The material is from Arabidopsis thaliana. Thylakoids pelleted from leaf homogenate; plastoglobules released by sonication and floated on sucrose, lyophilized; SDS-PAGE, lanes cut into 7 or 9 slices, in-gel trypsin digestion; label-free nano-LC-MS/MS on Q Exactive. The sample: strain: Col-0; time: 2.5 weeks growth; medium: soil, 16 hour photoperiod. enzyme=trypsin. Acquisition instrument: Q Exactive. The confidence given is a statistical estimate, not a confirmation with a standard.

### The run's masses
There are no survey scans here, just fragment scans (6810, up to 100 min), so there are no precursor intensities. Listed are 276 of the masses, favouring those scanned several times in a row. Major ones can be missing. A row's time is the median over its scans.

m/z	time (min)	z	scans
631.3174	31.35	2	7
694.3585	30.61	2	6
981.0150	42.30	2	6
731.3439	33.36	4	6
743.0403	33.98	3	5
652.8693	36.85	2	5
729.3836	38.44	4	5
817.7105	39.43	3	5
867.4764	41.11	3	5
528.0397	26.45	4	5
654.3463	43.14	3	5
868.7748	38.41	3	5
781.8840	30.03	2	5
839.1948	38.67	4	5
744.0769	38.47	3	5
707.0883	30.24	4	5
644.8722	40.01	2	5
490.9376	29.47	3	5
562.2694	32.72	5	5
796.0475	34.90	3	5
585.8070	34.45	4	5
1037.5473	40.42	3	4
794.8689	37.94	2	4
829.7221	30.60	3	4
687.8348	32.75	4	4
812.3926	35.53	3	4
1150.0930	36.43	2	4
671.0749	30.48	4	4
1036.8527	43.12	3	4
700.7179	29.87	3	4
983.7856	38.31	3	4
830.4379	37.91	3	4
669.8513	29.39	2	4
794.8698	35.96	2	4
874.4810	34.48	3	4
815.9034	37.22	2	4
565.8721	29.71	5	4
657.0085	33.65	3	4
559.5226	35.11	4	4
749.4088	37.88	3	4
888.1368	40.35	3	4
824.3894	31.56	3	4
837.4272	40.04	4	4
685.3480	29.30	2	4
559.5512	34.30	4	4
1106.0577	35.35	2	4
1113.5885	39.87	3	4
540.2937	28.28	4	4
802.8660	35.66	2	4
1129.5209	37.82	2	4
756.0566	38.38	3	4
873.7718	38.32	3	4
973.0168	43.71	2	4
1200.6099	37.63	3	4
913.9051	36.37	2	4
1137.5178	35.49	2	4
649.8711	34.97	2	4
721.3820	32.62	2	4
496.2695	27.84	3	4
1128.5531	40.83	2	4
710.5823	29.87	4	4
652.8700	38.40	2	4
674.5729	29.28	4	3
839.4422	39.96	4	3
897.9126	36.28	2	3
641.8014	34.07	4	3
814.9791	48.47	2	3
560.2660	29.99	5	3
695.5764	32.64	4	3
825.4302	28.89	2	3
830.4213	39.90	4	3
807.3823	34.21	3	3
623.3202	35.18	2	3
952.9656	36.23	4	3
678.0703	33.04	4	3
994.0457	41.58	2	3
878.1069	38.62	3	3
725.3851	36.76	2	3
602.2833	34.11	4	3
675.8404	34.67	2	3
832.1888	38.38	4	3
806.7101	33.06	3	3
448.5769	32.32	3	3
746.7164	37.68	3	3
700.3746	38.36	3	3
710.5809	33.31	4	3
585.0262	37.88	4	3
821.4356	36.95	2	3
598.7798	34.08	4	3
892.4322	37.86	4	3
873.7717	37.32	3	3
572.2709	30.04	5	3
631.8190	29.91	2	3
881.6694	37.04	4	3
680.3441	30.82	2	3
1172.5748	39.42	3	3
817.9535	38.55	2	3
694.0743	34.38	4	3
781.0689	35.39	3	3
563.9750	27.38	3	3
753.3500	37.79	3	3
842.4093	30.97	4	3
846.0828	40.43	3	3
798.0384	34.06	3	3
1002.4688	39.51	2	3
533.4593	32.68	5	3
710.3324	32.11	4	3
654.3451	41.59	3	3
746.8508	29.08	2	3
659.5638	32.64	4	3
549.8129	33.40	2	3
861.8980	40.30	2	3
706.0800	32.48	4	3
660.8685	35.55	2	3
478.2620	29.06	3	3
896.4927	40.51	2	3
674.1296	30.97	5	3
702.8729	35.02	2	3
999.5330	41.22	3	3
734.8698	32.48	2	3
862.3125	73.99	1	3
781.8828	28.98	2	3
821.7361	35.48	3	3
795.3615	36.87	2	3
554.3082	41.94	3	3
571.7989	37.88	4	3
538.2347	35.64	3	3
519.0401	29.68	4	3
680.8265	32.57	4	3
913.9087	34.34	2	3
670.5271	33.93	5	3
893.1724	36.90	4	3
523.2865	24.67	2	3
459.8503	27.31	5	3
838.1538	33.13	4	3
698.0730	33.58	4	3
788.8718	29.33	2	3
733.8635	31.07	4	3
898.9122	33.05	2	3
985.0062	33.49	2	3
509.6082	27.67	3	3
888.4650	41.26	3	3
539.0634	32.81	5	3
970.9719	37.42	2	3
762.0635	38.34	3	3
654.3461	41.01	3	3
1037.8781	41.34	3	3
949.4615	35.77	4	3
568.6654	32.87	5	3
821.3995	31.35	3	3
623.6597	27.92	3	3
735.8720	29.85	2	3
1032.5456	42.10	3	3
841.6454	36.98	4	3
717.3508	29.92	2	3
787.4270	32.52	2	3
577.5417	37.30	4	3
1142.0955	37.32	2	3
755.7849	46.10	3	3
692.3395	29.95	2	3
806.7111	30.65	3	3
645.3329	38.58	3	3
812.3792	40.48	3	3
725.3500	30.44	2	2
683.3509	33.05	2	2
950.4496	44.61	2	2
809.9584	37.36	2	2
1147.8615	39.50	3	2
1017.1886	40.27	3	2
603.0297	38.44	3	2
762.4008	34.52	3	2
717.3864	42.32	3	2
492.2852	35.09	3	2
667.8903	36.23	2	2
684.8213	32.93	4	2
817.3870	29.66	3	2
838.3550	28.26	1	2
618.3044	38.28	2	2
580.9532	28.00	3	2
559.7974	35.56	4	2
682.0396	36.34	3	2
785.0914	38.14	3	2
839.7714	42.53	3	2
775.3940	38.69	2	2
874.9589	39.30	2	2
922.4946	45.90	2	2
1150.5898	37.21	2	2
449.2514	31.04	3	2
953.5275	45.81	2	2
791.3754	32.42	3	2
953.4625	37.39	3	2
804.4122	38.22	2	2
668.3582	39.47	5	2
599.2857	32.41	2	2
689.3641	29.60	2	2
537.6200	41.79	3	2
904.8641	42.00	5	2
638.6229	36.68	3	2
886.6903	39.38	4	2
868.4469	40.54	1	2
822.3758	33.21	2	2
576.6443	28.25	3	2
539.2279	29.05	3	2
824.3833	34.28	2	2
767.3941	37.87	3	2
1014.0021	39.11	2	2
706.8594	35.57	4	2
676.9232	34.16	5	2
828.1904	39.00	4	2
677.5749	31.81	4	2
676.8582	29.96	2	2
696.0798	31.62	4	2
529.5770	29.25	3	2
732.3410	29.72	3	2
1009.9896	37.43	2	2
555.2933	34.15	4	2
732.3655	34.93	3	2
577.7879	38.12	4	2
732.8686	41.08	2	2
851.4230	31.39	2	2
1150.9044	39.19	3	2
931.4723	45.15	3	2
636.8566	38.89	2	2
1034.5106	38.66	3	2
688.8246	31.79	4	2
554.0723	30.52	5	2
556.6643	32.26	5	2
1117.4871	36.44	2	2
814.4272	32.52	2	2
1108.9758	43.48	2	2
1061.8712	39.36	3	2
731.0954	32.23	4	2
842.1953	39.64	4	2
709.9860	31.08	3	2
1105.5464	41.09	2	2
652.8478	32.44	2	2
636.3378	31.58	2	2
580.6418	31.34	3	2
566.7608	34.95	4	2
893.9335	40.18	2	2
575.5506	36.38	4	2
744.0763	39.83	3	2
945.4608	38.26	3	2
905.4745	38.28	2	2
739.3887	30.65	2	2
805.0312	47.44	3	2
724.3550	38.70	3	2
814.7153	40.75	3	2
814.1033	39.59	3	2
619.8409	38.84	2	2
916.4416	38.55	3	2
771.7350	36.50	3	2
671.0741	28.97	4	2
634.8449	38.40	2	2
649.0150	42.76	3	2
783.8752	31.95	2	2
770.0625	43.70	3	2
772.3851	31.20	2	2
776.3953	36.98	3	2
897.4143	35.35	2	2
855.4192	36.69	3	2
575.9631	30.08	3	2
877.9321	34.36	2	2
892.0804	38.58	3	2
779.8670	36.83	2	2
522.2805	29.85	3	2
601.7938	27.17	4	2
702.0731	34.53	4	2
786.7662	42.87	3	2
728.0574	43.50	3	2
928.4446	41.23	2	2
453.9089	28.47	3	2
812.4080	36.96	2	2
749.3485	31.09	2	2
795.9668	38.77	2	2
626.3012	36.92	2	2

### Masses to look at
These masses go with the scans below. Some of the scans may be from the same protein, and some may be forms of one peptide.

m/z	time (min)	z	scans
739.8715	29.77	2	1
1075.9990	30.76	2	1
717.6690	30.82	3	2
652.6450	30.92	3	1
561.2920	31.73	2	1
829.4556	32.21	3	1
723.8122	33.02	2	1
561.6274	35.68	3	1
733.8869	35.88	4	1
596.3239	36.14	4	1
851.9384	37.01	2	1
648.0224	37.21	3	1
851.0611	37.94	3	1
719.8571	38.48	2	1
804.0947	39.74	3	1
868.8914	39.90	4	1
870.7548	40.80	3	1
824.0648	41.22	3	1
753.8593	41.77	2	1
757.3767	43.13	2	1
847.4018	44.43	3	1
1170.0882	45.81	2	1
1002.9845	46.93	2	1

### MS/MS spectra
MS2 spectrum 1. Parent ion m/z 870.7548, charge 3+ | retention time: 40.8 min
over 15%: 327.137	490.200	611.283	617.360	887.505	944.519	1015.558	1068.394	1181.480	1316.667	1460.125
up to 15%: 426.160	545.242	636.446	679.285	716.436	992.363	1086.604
Peptide call: YYYFDSDNLITEAAGGNVSAQALK - 0.90
Peak annotations:
617.360  y6
716.436  y7
887.505  y9
944.519  y10
1015.558  y11
1086.604  y12
1316.667  y14
327.137  b2
490.200  b3
1068.394  b8
1181.480  b9

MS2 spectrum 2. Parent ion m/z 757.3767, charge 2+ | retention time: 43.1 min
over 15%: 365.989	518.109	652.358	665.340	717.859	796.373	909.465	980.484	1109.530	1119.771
Peptide call: SGFIEALMSFQQR - 0.90
Peak annotations:
665.340  y5
796.373  y6
909.465  y7
980.484  y8
1109.530  y9

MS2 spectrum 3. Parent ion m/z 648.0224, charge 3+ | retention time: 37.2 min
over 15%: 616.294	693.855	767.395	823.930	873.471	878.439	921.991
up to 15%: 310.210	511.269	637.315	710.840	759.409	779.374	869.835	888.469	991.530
Peptide call: VPVLFIAGDRDPLC(cam)E(me)VK - 0.30
Peak annotations:
759.409  y6
637.315  y11²⁺
693.855  y12²⁺
767.395  y13²⁺
823.930  y14²⁺
873.471  y15²⁺
921.991  y16²⁺

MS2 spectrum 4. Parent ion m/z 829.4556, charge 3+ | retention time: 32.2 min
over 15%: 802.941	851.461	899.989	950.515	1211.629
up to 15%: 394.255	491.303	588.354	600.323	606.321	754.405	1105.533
Peptide call: TTIATVTPPPPAKPPSPDITITDR - 0.90
Peak annotations:
1211.629  y11
606.321  y11²⁺
754.405  y14²⁺
802.941  y15²⁺
851.461  y16²⁺
899.989  y17²⁺
950.515  y18²⁺
491.303  internal-PPPAK
588.354  internal-PPPPAK

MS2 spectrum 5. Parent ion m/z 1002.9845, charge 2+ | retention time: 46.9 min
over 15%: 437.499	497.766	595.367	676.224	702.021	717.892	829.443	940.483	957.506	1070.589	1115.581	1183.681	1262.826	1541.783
Peptide call: FGGSDNDELLQSFTSLFK - 0.90
Peak annotations:
829.443  y7
957.506  y8
1070.589  y9
1183.681  y10
1541.783  y13
940.483  y8-NH3
676.224  b7-NH3

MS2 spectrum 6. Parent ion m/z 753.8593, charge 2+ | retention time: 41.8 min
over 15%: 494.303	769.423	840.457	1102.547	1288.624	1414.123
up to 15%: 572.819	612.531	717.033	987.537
Peptide call: AM(ox)WDFAFQALYK - 0.99
Peak annotations:
494.303  y4
769.423  y6
840.457  y7
987.537  y8
1102.547  y9
1288.624  y10

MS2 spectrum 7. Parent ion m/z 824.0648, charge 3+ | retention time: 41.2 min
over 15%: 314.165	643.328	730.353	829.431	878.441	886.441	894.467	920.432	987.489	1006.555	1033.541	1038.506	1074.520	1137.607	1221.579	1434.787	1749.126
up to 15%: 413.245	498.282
Peptide call: VVDVLATDESGYFSTGVSFYGTR - 0.90
Peak annotations:
643.328  y5
730.353  y6
829.431  y7
886.441  y8
987.489  y9
1074.520  y10
1221.579  y11
314.165  b3
413.245  b4

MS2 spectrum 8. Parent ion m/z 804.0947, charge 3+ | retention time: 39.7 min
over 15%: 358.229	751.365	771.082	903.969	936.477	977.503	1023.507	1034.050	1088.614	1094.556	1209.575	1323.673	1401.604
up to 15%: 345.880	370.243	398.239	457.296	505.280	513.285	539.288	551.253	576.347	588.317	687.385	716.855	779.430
Peptide call: VPFLFTVK(fo)QLDASGKPDSFTGK - 0.25 or VPFLFT(fo)VKQLDASGKPDSFTGK - 0.15
Peak annotations, taking the likeliest candidate:
539.288  y5
751.365  y7
936.477  y9
1023.507  y10
1094.556  y11
1209.575  y12
903.969  y17²⁺
977.503  y18²⁺
1034.050  y19²⁺
1088.614  b9
716.855  y14-H2O²⁺
687.385  b6-H2O
398.239  internal-K(fo)QL
505.280  internal-PFLF

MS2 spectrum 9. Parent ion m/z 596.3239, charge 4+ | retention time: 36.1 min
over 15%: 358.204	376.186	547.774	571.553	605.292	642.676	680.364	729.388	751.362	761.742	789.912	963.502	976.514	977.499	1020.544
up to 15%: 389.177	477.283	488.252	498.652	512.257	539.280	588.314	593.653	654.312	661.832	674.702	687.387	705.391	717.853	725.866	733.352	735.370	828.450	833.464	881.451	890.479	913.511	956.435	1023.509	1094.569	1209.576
Peptide call: VPFLFTVKQLDASGKPDSFTGK - 0.99
Peak annotations:
539.280  y5
654.312  y6
751.362  y7
376.186  y7²⁺
1023.509  y10
512.257  y10²⁺
547.774  y11²⁺
1209.576  y12
605.292  y12²⁺
661.832  y13²⁺
725.866  y14²⁺
789.912  y15²⁺
593.653  y17³⁺
963.502  y18²⁺
642.676  y18³⁺
680.364  y19³⁺
729.388  y20³⁺
761.742  y21³⁺
571.553  y21⁴⁺
705.391  b6
733.352  y7-H2O
881.451  y17-NH3²⁺
687.387  b6-H2O
913.511  b17-H2O²⁺

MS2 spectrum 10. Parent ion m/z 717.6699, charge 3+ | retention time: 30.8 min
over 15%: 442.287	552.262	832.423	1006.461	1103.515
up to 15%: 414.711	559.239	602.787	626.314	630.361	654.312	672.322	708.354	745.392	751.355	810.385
Peptide call: SDPSATLSSTTPC(pam)SDSTPLGR - 0.40
Peak annotations:
630.361  y6
745.392  y7
832.423  y8
1006.461  y9
1103.515  y10
552.262  y10²⁺
602.787  y11²⁺
559.239  b6
672.322  b7
654.312  b7-H2O

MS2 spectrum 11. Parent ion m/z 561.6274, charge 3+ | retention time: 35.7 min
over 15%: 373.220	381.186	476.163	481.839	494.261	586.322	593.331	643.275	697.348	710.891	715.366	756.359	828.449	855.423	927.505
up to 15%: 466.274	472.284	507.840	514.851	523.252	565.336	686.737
Peptide call: FDPPEGIVIENVPEK - 0.99
Peak annotations:
472.284  y4
586.322  y5
715.366  y6
828.449  y7
710.891  y13²⁺
643.275  b6
756.359  b7
855.423  b8
697.348  y6-H2O
494.261  internal-PPEGI
593.331  internal-PPEGIV

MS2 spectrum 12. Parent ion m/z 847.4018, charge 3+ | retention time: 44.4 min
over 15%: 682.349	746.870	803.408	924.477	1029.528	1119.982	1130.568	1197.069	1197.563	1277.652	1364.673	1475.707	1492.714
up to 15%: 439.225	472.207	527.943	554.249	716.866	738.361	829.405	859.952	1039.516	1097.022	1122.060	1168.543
Peptide call: FGGSDNDELLQSFTSLFKDEYK - 0.99
Peak annotations:
439.225  y3
554.249  y4
682.349  y5
829.405  y6
1029.528  y8
1130.568  y9
1277.652  y10
1364.673  y11
1492.714  y12
746.870  y12²⁺
803.408  y13²⁺
859.952  y14²⁺
924.477  y15²⁺
1168.543  y20²⁺
1197.069  y21²⁺
1197.563  b21²⁺
1475.707  y12-NH3
738.361  y12-NH3²⁺
472.207  internal-NDEL

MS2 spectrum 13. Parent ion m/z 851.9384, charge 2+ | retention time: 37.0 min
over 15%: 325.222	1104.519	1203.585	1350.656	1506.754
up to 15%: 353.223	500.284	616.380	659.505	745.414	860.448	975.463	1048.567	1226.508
Peptide call: PVGVFVEDDENTILR - 0.99
Peak annotations:
616.380  y5
745.414  y6
860.448  y7
975.463  y8
1104.519  y9
1203.585  y10
1350.656  y11
1506.754  y13
353.223  b4
500.284  b5
325.222  a4

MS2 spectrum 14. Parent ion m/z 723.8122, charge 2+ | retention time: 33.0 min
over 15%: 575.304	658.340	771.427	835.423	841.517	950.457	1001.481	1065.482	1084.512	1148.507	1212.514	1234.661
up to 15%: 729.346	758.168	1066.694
Peptide call: SFM(ox)DDLM(ox)EADIK - 0.90
Peak annotations:
575.304  y5
835.423  y7
950.457  y8
1065.482  y9
1212.514  y10
658.340  y6-CH4SO
771.427  y7-CH4SO
1001.481  y9-CH4SO

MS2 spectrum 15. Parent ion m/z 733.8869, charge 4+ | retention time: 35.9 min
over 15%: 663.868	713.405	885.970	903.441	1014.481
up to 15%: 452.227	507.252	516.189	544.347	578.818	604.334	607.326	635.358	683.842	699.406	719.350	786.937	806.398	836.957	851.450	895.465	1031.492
Peptide call: VTKSKPETGEVIGVFESLQPSDTDLGAK - 0.90
Peak annotations:
604.334  y6
719.350  y7
806.398  y8
903.441  y9
452.227  y9²⁺
1031.492  y10
544.347  b5
578.818  b11²⁺
635.358  b12²⁺
663.868  b13²⁺
713.405  b14²⁺
786.937  b15²⁺
851.450  b16²⁺
1014.481  y10-NH3
507.252  y10-H2O²⁺
885.970  b17-H2O²⁺

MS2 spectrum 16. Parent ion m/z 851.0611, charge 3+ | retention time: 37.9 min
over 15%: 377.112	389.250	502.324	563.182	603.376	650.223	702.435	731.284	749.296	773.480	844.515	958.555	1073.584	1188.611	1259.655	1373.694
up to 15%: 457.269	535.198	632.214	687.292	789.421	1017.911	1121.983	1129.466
Peptide call: NM(ox)DWSVVDSQNADDNAAVTLELK - 0.99
Peak annotations:
502.324  y4
603.376  y5
702.435  y6
773.480  y7
844.515  y8
958.555  y9
1073.584  y10
1188.611  y11
1259.655  y12
1373.694  y13
377.112  b3
650.223  b5
749.296  b6
632.214  b5-H2O
731.284  b6-H2O
457.269  internal-TLEL

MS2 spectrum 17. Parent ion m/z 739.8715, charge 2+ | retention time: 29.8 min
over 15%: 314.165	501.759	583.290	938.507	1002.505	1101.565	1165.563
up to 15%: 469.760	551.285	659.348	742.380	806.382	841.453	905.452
Peptide call: AEIYPVM(ox)QNEIR - 0.90
Peak annotations:
659.348  y5
806.382  y6
905.452  y7
1002.505  y8
501.759  y8²⁺
1165.563  y9
583.290  y9²⁺
314.165  b3
742.380  y6-CH4SO
841.453  y7-CH4SO
938.507  y8-CH4SO
469.760  y8-CH4SO²⁺
1101.565  y9-CH4SO
551.285  y9-CH4SO²⁺

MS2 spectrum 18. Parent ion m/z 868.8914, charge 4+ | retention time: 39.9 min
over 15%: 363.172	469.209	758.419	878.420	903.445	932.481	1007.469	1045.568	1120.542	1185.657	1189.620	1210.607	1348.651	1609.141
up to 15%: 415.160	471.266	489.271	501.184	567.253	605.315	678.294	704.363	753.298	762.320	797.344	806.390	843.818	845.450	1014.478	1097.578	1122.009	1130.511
Peptide call: unknown

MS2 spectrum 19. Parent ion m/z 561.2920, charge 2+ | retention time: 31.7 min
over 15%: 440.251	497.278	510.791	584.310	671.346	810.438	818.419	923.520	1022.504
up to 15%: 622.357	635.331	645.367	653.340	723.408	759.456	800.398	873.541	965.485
Peptide call: VGFFSSGPPAR - 0.99
Peak annotations:
497.278  y5
584.310  y6
671.346  y7
818.419  y8
965.485  y9
1022.504  y10
653.340  y7-H2O
800.398  y8-H2O

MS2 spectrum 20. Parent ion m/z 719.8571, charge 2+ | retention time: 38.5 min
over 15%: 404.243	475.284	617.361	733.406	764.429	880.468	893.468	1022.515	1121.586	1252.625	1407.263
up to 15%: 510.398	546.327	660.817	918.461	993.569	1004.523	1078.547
Peptide call: WMVEEFAAAGISK - 0.99
Peak annotations:
404.243  y4
475.284  y5
546.327  y6
617.361  y7
764.429  y8
893.468  y9
1022.515  y10
1121.586  y11
1252.625  y12
1004.523  y10-H2O

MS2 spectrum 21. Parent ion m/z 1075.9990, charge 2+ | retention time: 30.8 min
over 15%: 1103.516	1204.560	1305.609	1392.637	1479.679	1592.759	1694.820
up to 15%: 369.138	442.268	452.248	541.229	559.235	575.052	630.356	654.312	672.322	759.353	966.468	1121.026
Peptide call: none found

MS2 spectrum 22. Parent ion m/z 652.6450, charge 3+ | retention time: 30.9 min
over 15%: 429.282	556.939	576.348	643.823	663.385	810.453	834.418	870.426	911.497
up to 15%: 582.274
Peptide call: QC(cam)PTIDGGSETFSFKPGK - 0.90
Peak annotations:
429.282  y4
576.348  y5
663.385  y6
810.453  y7
911.497  y8
834.418  y16²⁺
582.274  b5-H2O

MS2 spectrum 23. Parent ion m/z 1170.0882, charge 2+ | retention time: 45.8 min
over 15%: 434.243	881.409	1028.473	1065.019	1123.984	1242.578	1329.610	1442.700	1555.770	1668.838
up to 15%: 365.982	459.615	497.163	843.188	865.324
Peptide call: NNNGTGLLLLSDVFGFQDSATR - 0.90
Peak annotations:
434.243  y4
881.409  y8
1028.473  y9
1242.578  y11
1329.610  y12
1442.700  y13
1555.770  y14
1668.838  y15

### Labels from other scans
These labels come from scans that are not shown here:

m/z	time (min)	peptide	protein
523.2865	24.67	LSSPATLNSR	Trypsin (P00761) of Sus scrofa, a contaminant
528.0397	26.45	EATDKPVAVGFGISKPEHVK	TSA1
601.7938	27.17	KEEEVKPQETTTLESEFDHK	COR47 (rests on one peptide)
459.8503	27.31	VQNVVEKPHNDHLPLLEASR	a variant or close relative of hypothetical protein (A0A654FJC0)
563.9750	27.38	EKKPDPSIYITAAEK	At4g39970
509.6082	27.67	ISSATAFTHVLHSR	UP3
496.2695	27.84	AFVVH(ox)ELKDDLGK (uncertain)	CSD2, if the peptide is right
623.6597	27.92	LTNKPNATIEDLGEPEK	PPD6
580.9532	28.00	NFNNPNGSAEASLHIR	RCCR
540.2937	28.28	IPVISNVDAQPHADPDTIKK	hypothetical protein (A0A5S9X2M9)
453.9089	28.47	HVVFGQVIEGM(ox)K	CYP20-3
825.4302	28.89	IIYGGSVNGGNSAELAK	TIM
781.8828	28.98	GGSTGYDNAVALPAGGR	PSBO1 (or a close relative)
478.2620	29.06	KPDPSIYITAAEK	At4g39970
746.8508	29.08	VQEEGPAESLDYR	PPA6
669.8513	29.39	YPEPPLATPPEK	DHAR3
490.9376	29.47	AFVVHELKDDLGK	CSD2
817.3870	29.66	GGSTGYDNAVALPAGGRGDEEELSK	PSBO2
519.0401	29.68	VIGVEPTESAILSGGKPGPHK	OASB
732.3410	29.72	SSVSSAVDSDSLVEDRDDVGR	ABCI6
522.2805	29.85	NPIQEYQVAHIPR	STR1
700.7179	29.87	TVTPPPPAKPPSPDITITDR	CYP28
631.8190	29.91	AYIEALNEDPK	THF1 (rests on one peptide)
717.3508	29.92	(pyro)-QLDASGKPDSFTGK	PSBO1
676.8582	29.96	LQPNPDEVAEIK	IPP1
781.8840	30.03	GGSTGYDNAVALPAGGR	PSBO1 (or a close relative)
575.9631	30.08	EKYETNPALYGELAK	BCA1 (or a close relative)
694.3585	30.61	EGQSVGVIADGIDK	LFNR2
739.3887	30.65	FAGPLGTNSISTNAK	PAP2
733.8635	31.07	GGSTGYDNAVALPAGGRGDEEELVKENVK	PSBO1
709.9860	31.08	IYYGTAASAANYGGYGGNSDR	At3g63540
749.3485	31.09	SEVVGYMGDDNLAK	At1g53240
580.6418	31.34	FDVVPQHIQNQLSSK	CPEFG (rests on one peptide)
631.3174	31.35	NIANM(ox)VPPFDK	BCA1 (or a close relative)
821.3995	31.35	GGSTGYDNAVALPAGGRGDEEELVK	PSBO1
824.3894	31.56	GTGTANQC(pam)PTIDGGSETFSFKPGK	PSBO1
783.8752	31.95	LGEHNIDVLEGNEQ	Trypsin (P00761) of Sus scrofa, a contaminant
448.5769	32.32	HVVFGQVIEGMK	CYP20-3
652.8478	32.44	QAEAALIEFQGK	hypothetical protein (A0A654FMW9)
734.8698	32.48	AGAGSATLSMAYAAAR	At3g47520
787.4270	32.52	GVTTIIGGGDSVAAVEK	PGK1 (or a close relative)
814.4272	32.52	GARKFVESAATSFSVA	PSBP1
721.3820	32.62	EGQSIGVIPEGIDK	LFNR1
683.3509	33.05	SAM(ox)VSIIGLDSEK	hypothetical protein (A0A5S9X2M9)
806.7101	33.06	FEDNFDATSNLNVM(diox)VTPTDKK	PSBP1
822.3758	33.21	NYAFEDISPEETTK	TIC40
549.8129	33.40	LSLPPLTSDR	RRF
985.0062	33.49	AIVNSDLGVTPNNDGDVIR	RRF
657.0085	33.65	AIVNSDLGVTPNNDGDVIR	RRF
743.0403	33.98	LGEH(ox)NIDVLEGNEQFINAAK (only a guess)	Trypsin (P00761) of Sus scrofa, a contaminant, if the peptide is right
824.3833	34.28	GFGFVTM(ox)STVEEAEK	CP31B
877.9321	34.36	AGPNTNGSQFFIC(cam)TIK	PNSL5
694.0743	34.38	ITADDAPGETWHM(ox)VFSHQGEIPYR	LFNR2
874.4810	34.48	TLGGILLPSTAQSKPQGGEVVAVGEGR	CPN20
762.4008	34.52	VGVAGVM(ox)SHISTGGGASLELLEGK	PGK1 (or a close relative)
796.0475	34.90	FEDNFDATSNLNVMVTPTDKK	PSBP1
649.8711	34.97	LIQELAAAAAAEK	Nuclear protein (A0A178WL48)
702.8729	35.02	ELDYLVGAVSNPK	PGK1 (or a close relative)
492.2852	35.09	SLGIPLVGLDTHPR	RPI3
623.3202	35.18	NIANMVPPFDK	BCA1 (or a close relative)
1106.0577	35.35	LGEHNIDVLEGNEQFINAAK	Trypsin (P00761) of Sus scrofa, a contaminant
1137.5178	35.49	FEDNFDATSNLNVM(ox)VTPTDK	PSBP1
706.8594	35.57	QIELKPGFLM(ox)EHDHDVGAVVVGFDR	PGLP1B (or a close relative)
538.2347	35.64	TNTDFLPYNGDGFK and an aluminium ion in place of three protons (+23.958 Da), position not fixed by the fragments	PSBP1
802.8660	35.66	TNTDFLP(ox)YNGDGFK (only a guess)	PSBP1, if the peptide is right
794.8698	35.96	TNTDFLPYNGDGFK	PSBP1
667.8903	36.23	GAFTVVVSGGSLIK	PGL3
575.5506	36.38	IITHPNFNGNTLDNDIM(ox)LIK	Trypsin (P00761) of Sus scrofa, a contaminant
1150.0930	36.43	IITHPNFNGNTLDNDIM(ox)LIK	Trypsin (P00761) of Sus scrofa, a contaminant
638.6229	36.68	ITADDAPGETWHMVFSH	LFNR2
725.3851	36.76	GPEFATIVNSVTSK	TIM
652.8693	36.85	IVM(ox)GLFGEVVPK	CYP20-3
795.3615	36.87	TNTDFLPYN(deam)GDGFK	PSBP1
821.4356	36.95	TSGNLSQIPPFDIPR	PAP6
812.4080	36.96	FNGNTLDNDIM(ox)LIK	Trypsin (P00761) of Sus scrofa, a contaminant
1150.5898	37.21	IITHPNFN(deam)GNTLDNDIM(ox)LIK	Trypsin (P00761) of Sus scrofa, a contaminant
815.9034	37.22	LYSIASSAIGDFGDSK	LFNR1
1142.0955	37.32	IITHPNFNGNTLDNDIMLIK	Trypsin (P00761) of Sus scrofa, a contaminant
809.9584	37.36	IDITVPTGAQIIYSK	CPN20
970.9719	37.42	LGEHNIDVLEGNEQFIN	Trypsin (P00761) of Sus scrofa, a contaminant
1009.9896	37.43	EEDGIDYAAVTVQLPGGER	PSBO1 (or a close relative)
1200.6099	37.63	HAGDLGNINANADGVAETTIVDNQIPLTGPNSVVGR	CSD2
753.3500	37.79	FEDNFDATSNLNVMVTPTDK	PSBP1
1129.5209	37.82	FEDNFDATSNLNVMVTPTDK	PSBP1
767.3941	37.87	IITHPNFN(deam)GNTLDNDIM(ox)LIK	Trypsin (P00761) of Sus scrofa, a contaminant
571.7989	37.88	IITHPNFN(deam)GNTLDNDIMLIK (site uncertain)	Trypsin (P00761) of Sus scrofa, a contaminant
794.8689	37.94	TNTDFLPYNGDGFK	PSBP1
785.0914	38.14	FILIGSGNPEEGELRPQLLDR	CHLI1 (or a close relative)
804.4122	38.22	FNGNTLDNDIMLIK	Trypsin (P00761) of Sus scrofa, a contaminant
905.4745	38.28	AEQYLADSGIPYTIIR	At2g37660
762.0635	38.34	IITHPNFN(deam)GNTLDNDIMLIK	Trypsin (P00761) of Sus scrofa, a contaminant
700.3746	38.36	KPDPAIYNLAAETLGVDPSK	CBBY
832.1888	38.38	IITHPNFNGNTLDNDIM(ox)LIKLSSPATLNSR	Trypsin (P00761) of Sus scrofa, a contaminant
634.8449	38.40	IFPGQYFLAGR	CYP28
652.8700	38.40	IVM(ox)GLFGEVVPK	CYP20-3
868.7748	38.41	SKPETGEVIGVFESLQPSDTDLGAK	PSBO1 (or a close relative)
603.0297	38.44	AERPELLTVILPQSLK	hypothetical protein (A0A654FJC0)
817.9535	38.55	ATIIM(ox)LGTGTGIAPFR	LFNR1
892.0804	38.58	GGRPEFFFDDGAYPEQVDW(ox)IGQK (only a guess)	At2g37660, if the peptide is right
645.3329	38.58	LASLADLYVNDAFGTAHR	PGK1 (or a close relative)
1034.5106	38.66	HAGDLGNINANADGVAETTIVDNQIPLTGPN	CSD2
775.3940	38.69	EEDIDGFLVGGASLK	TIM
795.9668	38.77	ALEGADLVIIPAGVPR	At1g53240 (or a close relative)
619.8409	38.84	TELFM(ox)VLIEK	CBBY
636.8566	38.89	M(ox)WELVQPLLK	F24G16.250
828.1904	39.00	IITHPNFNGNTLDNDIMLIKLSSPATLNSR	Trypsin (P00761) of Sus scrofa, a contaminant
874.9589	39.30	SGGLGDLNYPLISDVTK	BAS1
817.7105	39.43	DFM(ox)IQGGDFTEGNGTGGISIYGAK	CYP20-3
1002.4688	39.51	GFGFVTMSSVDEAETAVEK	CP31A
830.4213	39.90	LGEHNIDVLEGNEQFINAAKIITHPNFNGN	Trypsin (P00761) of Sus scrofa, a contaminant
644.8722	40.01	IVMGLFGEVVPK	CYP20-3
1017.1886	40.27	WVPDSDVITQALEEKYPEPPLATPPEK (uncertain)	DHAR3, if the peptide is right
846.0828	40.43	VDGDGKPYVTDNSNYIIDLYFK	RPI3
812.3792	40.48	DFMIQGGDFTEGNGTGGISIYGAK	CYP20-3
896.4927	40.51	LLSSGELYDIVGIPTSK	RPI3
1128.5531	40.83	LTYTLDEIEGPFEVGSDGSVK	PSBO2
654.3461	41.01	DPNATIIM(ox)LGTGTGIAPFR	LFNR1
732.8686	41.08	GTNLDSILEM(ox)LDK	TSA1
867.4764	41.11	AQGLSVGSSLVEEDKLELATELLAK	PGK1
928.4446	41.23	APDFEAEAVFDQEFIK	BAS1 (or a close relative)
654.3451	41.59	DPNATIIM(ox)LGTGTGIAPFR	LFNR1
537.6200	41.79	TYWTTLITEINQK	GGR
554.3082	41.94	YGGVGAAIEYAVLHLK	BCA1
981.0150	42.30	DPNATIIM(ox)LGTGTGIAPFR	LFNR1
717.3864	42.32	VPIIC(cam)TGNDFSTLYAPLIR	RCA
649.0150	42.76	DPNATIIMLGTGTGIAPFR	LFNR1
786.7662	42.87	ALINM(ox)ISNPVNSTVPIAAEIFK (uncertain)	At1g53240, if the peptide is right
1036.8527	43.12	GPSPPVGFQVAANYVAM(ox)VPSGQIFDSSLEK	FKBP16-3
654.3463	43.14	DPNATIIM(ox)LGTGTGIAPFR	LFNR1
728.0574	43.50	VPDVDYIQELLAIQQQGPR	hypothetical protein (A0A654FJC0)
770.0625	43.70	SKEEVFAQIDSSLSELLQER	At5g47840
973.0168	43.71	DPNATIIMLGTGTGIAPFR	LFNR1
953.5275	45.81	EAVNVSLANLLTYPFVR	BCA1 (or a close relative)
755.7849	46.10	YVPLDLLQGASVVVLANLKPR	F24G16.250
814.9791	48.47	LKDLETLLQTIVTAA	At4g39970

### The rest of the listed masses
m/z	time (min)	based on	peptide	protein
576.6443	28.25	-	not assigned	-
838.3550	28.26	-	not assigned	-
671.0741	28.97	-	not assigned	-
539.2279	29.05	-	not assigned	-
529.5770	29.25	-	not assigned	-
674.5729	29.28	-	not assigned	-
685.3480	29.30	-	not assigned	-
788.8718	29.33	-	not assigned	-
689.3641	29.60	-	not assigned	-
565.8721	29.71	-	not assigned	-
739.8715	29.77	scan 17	AEIYPVM(ox)QNEIR	APX6
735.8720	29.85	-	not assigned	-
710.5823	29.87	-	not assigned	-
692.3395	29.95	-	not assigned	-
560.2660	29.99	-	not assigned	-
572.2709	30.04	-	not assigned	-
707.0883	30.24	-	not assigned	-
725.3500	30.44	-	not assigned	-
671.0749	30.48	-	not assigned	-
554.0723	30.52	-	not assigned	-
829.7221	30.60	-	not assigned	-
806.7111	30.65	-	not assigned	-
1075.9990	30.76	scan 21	not assigned	-
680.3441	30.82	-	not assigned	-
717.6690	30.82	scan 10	SDPSATLSSTTPC(pam)SDSTPLGR (only a guess)	CYP28, if the peptide is right
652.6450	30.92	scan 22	QC(cam)PTIDGGSETFSFKPGK	PSBO1
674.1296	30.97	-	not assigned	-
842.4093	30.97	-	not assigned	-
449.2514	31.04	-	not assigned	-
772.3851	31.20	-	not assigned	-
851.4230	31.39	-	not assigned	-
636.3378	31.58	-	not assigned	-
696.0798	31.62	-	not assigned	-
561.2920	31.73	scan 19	VGFFSSGPPAR	GDCST
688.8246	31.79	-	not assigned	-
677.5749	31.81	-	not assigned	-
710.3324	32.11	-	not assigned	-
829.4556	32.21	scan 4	TTIATVTPPPPAKPPSPDITITDR	CYP28
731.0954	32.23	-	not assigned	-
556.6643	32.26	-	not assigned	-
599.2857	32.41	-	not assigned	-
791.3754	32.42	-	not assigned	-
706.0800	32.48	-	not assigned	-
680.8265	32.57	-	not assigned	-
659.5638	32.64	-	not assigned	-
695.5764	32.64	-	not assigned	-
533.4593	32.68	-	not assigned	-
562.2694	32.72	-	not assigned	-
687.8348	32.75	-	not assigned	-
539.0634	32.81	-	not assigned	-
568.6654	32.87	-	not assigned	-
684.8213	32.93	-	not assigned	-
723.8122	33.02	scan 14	SFM(ox)DDLM(ox)EADIK	FAP1
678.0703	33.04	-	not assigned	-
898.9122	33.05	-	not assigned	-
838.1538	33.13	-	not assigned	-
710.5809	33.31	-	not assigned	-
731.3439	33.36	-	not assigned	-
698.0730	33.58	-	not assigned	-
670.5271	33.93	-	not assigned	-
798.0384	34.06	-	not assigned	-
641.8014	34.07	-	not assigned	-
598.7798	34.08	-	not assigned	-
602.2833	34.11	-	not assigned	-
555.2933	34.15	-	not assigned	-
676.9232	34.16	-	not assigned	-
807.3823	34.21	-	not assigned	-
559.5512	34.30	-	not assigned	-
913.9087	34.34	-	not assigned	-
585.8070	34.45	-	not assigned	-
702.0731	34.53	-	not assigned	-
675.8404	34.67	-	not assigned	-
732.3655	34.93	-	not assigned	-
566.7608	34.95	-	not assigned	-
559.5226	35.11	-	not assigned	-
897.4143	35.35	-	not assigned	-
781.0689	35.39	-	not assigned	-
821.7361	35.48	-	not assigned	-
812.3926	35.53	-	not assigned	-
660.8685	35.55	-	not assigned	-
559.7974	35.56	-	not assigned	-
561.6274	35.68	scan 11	FDPPEGIVIENVPEK	APXT
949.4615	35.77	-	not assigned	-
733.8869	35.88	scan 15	VTKSKPETGEVIGVFESLQPSDTDLGAK	PSBO1
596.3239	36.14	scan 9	VPFLFTVKQLDASGKPDSFTGK	PSBO1
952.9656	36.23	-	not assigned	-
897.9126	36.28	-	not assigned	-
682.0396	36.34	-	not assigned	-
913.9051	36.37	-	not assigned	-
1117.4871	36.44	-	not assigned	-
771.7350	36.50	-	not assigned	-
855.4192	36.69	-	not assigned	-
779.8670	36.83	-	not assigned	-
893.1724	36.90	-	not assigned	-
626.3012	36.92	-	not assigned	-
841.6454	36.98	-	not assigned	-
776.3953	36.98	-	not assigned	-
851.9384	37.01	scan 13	PVGVFVEDDENTILR	PAI1 (or a close relative)
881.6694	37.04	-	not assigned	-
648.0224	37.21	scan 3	VPVLFIAGDRDPLC(cam)E(me)VK (only a guess)	Carboxymethylenebutenolidase homolog (F4HYC8), if the peptide is right
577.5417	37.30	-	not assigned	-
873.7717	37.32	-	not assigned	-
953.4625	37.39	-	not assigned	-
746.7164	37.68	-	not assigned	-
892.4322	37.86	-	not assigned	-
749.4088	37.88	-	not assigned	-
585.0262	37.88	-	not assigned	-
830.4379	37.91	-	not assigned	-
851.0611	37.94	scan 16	NM(ox)DWSVVDSQNADDNAAVTLELK	glucose-6-phosphate 1-epimerase (Q9FJY6)
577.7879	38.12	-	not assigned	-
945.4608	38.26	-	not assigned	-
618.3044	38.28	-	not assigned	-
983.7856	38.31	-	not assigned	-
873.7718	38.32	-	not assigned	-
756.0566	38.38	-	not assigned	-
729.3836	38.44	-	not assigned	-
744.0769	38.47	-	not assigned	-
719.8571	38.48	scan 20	WMVEEFAAAGISK	Carboxymethylenebutenolidase homolog (F4HYC8)
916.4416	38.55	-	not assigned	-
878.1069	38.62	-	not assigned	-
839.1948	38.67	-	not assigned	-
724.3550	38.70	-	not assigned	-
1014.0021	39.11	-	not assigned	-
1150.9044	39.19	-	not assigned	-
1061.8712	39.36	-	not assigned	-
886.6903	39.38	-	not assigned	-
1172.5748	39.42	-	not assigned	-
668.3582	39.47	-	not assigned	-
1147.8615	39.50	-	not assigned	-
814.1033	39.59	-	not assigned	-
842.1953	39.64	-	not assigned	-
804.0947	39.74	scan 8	VPFLFTVK(fo)QLDASGKPDSFTGK (only a guess)	PSBO1, if the peptide is right
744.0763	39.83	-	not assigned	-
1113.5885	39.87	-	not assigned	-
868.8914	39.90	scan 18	not assigned	-
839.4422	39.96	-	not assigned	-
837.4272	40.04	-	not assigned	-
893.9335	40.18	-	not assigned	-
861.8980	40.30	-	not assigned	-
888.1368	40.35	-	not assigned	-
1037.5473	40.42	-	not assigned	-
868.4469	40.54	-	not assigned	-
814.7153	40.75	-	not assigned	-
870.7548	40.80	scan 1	YYYFDSDNLITEAAGGNVSAQALK	SKL1
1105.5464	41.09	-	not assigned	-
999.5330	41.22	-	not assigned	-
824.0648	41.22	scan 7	VVDVLATDESGYFSTGVSFYGTR	Carboxymethylenebutenolidase homolog (F4HYC8)
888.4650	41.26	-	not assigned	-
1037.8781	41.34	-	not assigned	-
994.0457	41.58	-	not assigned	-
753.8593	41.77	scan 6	AM(ox)WDFAFQALYK	glucose-6-phosphate 1-epimerase (Q9FJY6)
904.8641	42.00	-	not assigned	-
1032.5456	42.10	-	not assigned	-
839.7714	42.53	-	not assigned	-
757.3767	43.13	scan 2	SGFIEALMSFQQR	At5g58770
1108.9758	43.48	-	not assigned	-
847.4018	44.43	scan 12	FGGSDNDELLQSFTSLFKDEYK	FAP1
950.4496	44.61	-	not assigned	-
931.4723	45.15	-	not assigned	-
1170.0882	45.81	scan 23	NNNGTGLLLLSDVFGFQDSATR	Carboxymethylenebutenolidase homolog (F4HYC8)
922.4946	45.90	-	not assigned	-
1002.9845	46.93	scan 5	FGGSDNDELLQSFTSLFK	FAP1
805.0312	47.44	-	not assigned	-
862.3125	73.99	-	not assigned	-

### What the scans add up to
- Scans 5, 12 and 14: 3 peptides of Fatty-acid-binding protein 1 (FAP1, Q9M1X2). These scans cover residues 148-159 and 191-212 of its 279 residues.
- Scans 6 and 16: 2 peptides of glucose-6-phosphate 1-epimerase (At5g66530, Q9FJY6). These scans cover residues 117-139 and 146-157 of its 307 residues.
- Scans 7, 20 and 23: 3 peptides of Carboxymethylenebutenolidase homolog (At1g35420, F4HYC8). These scans cover residues 110-131, 186-198 and 212-234 of its 315 residues. Scan 3 may belong here too.
- Scans 9, 15 and 22: 3 peptides of Oxygen-evolving enhancer protein 1-1, chloroplastic (PSBO1, P23321). These scans cover residues 113-130, 209-230 and 289-316 of its 332 residues. Scan 8 may belong here too.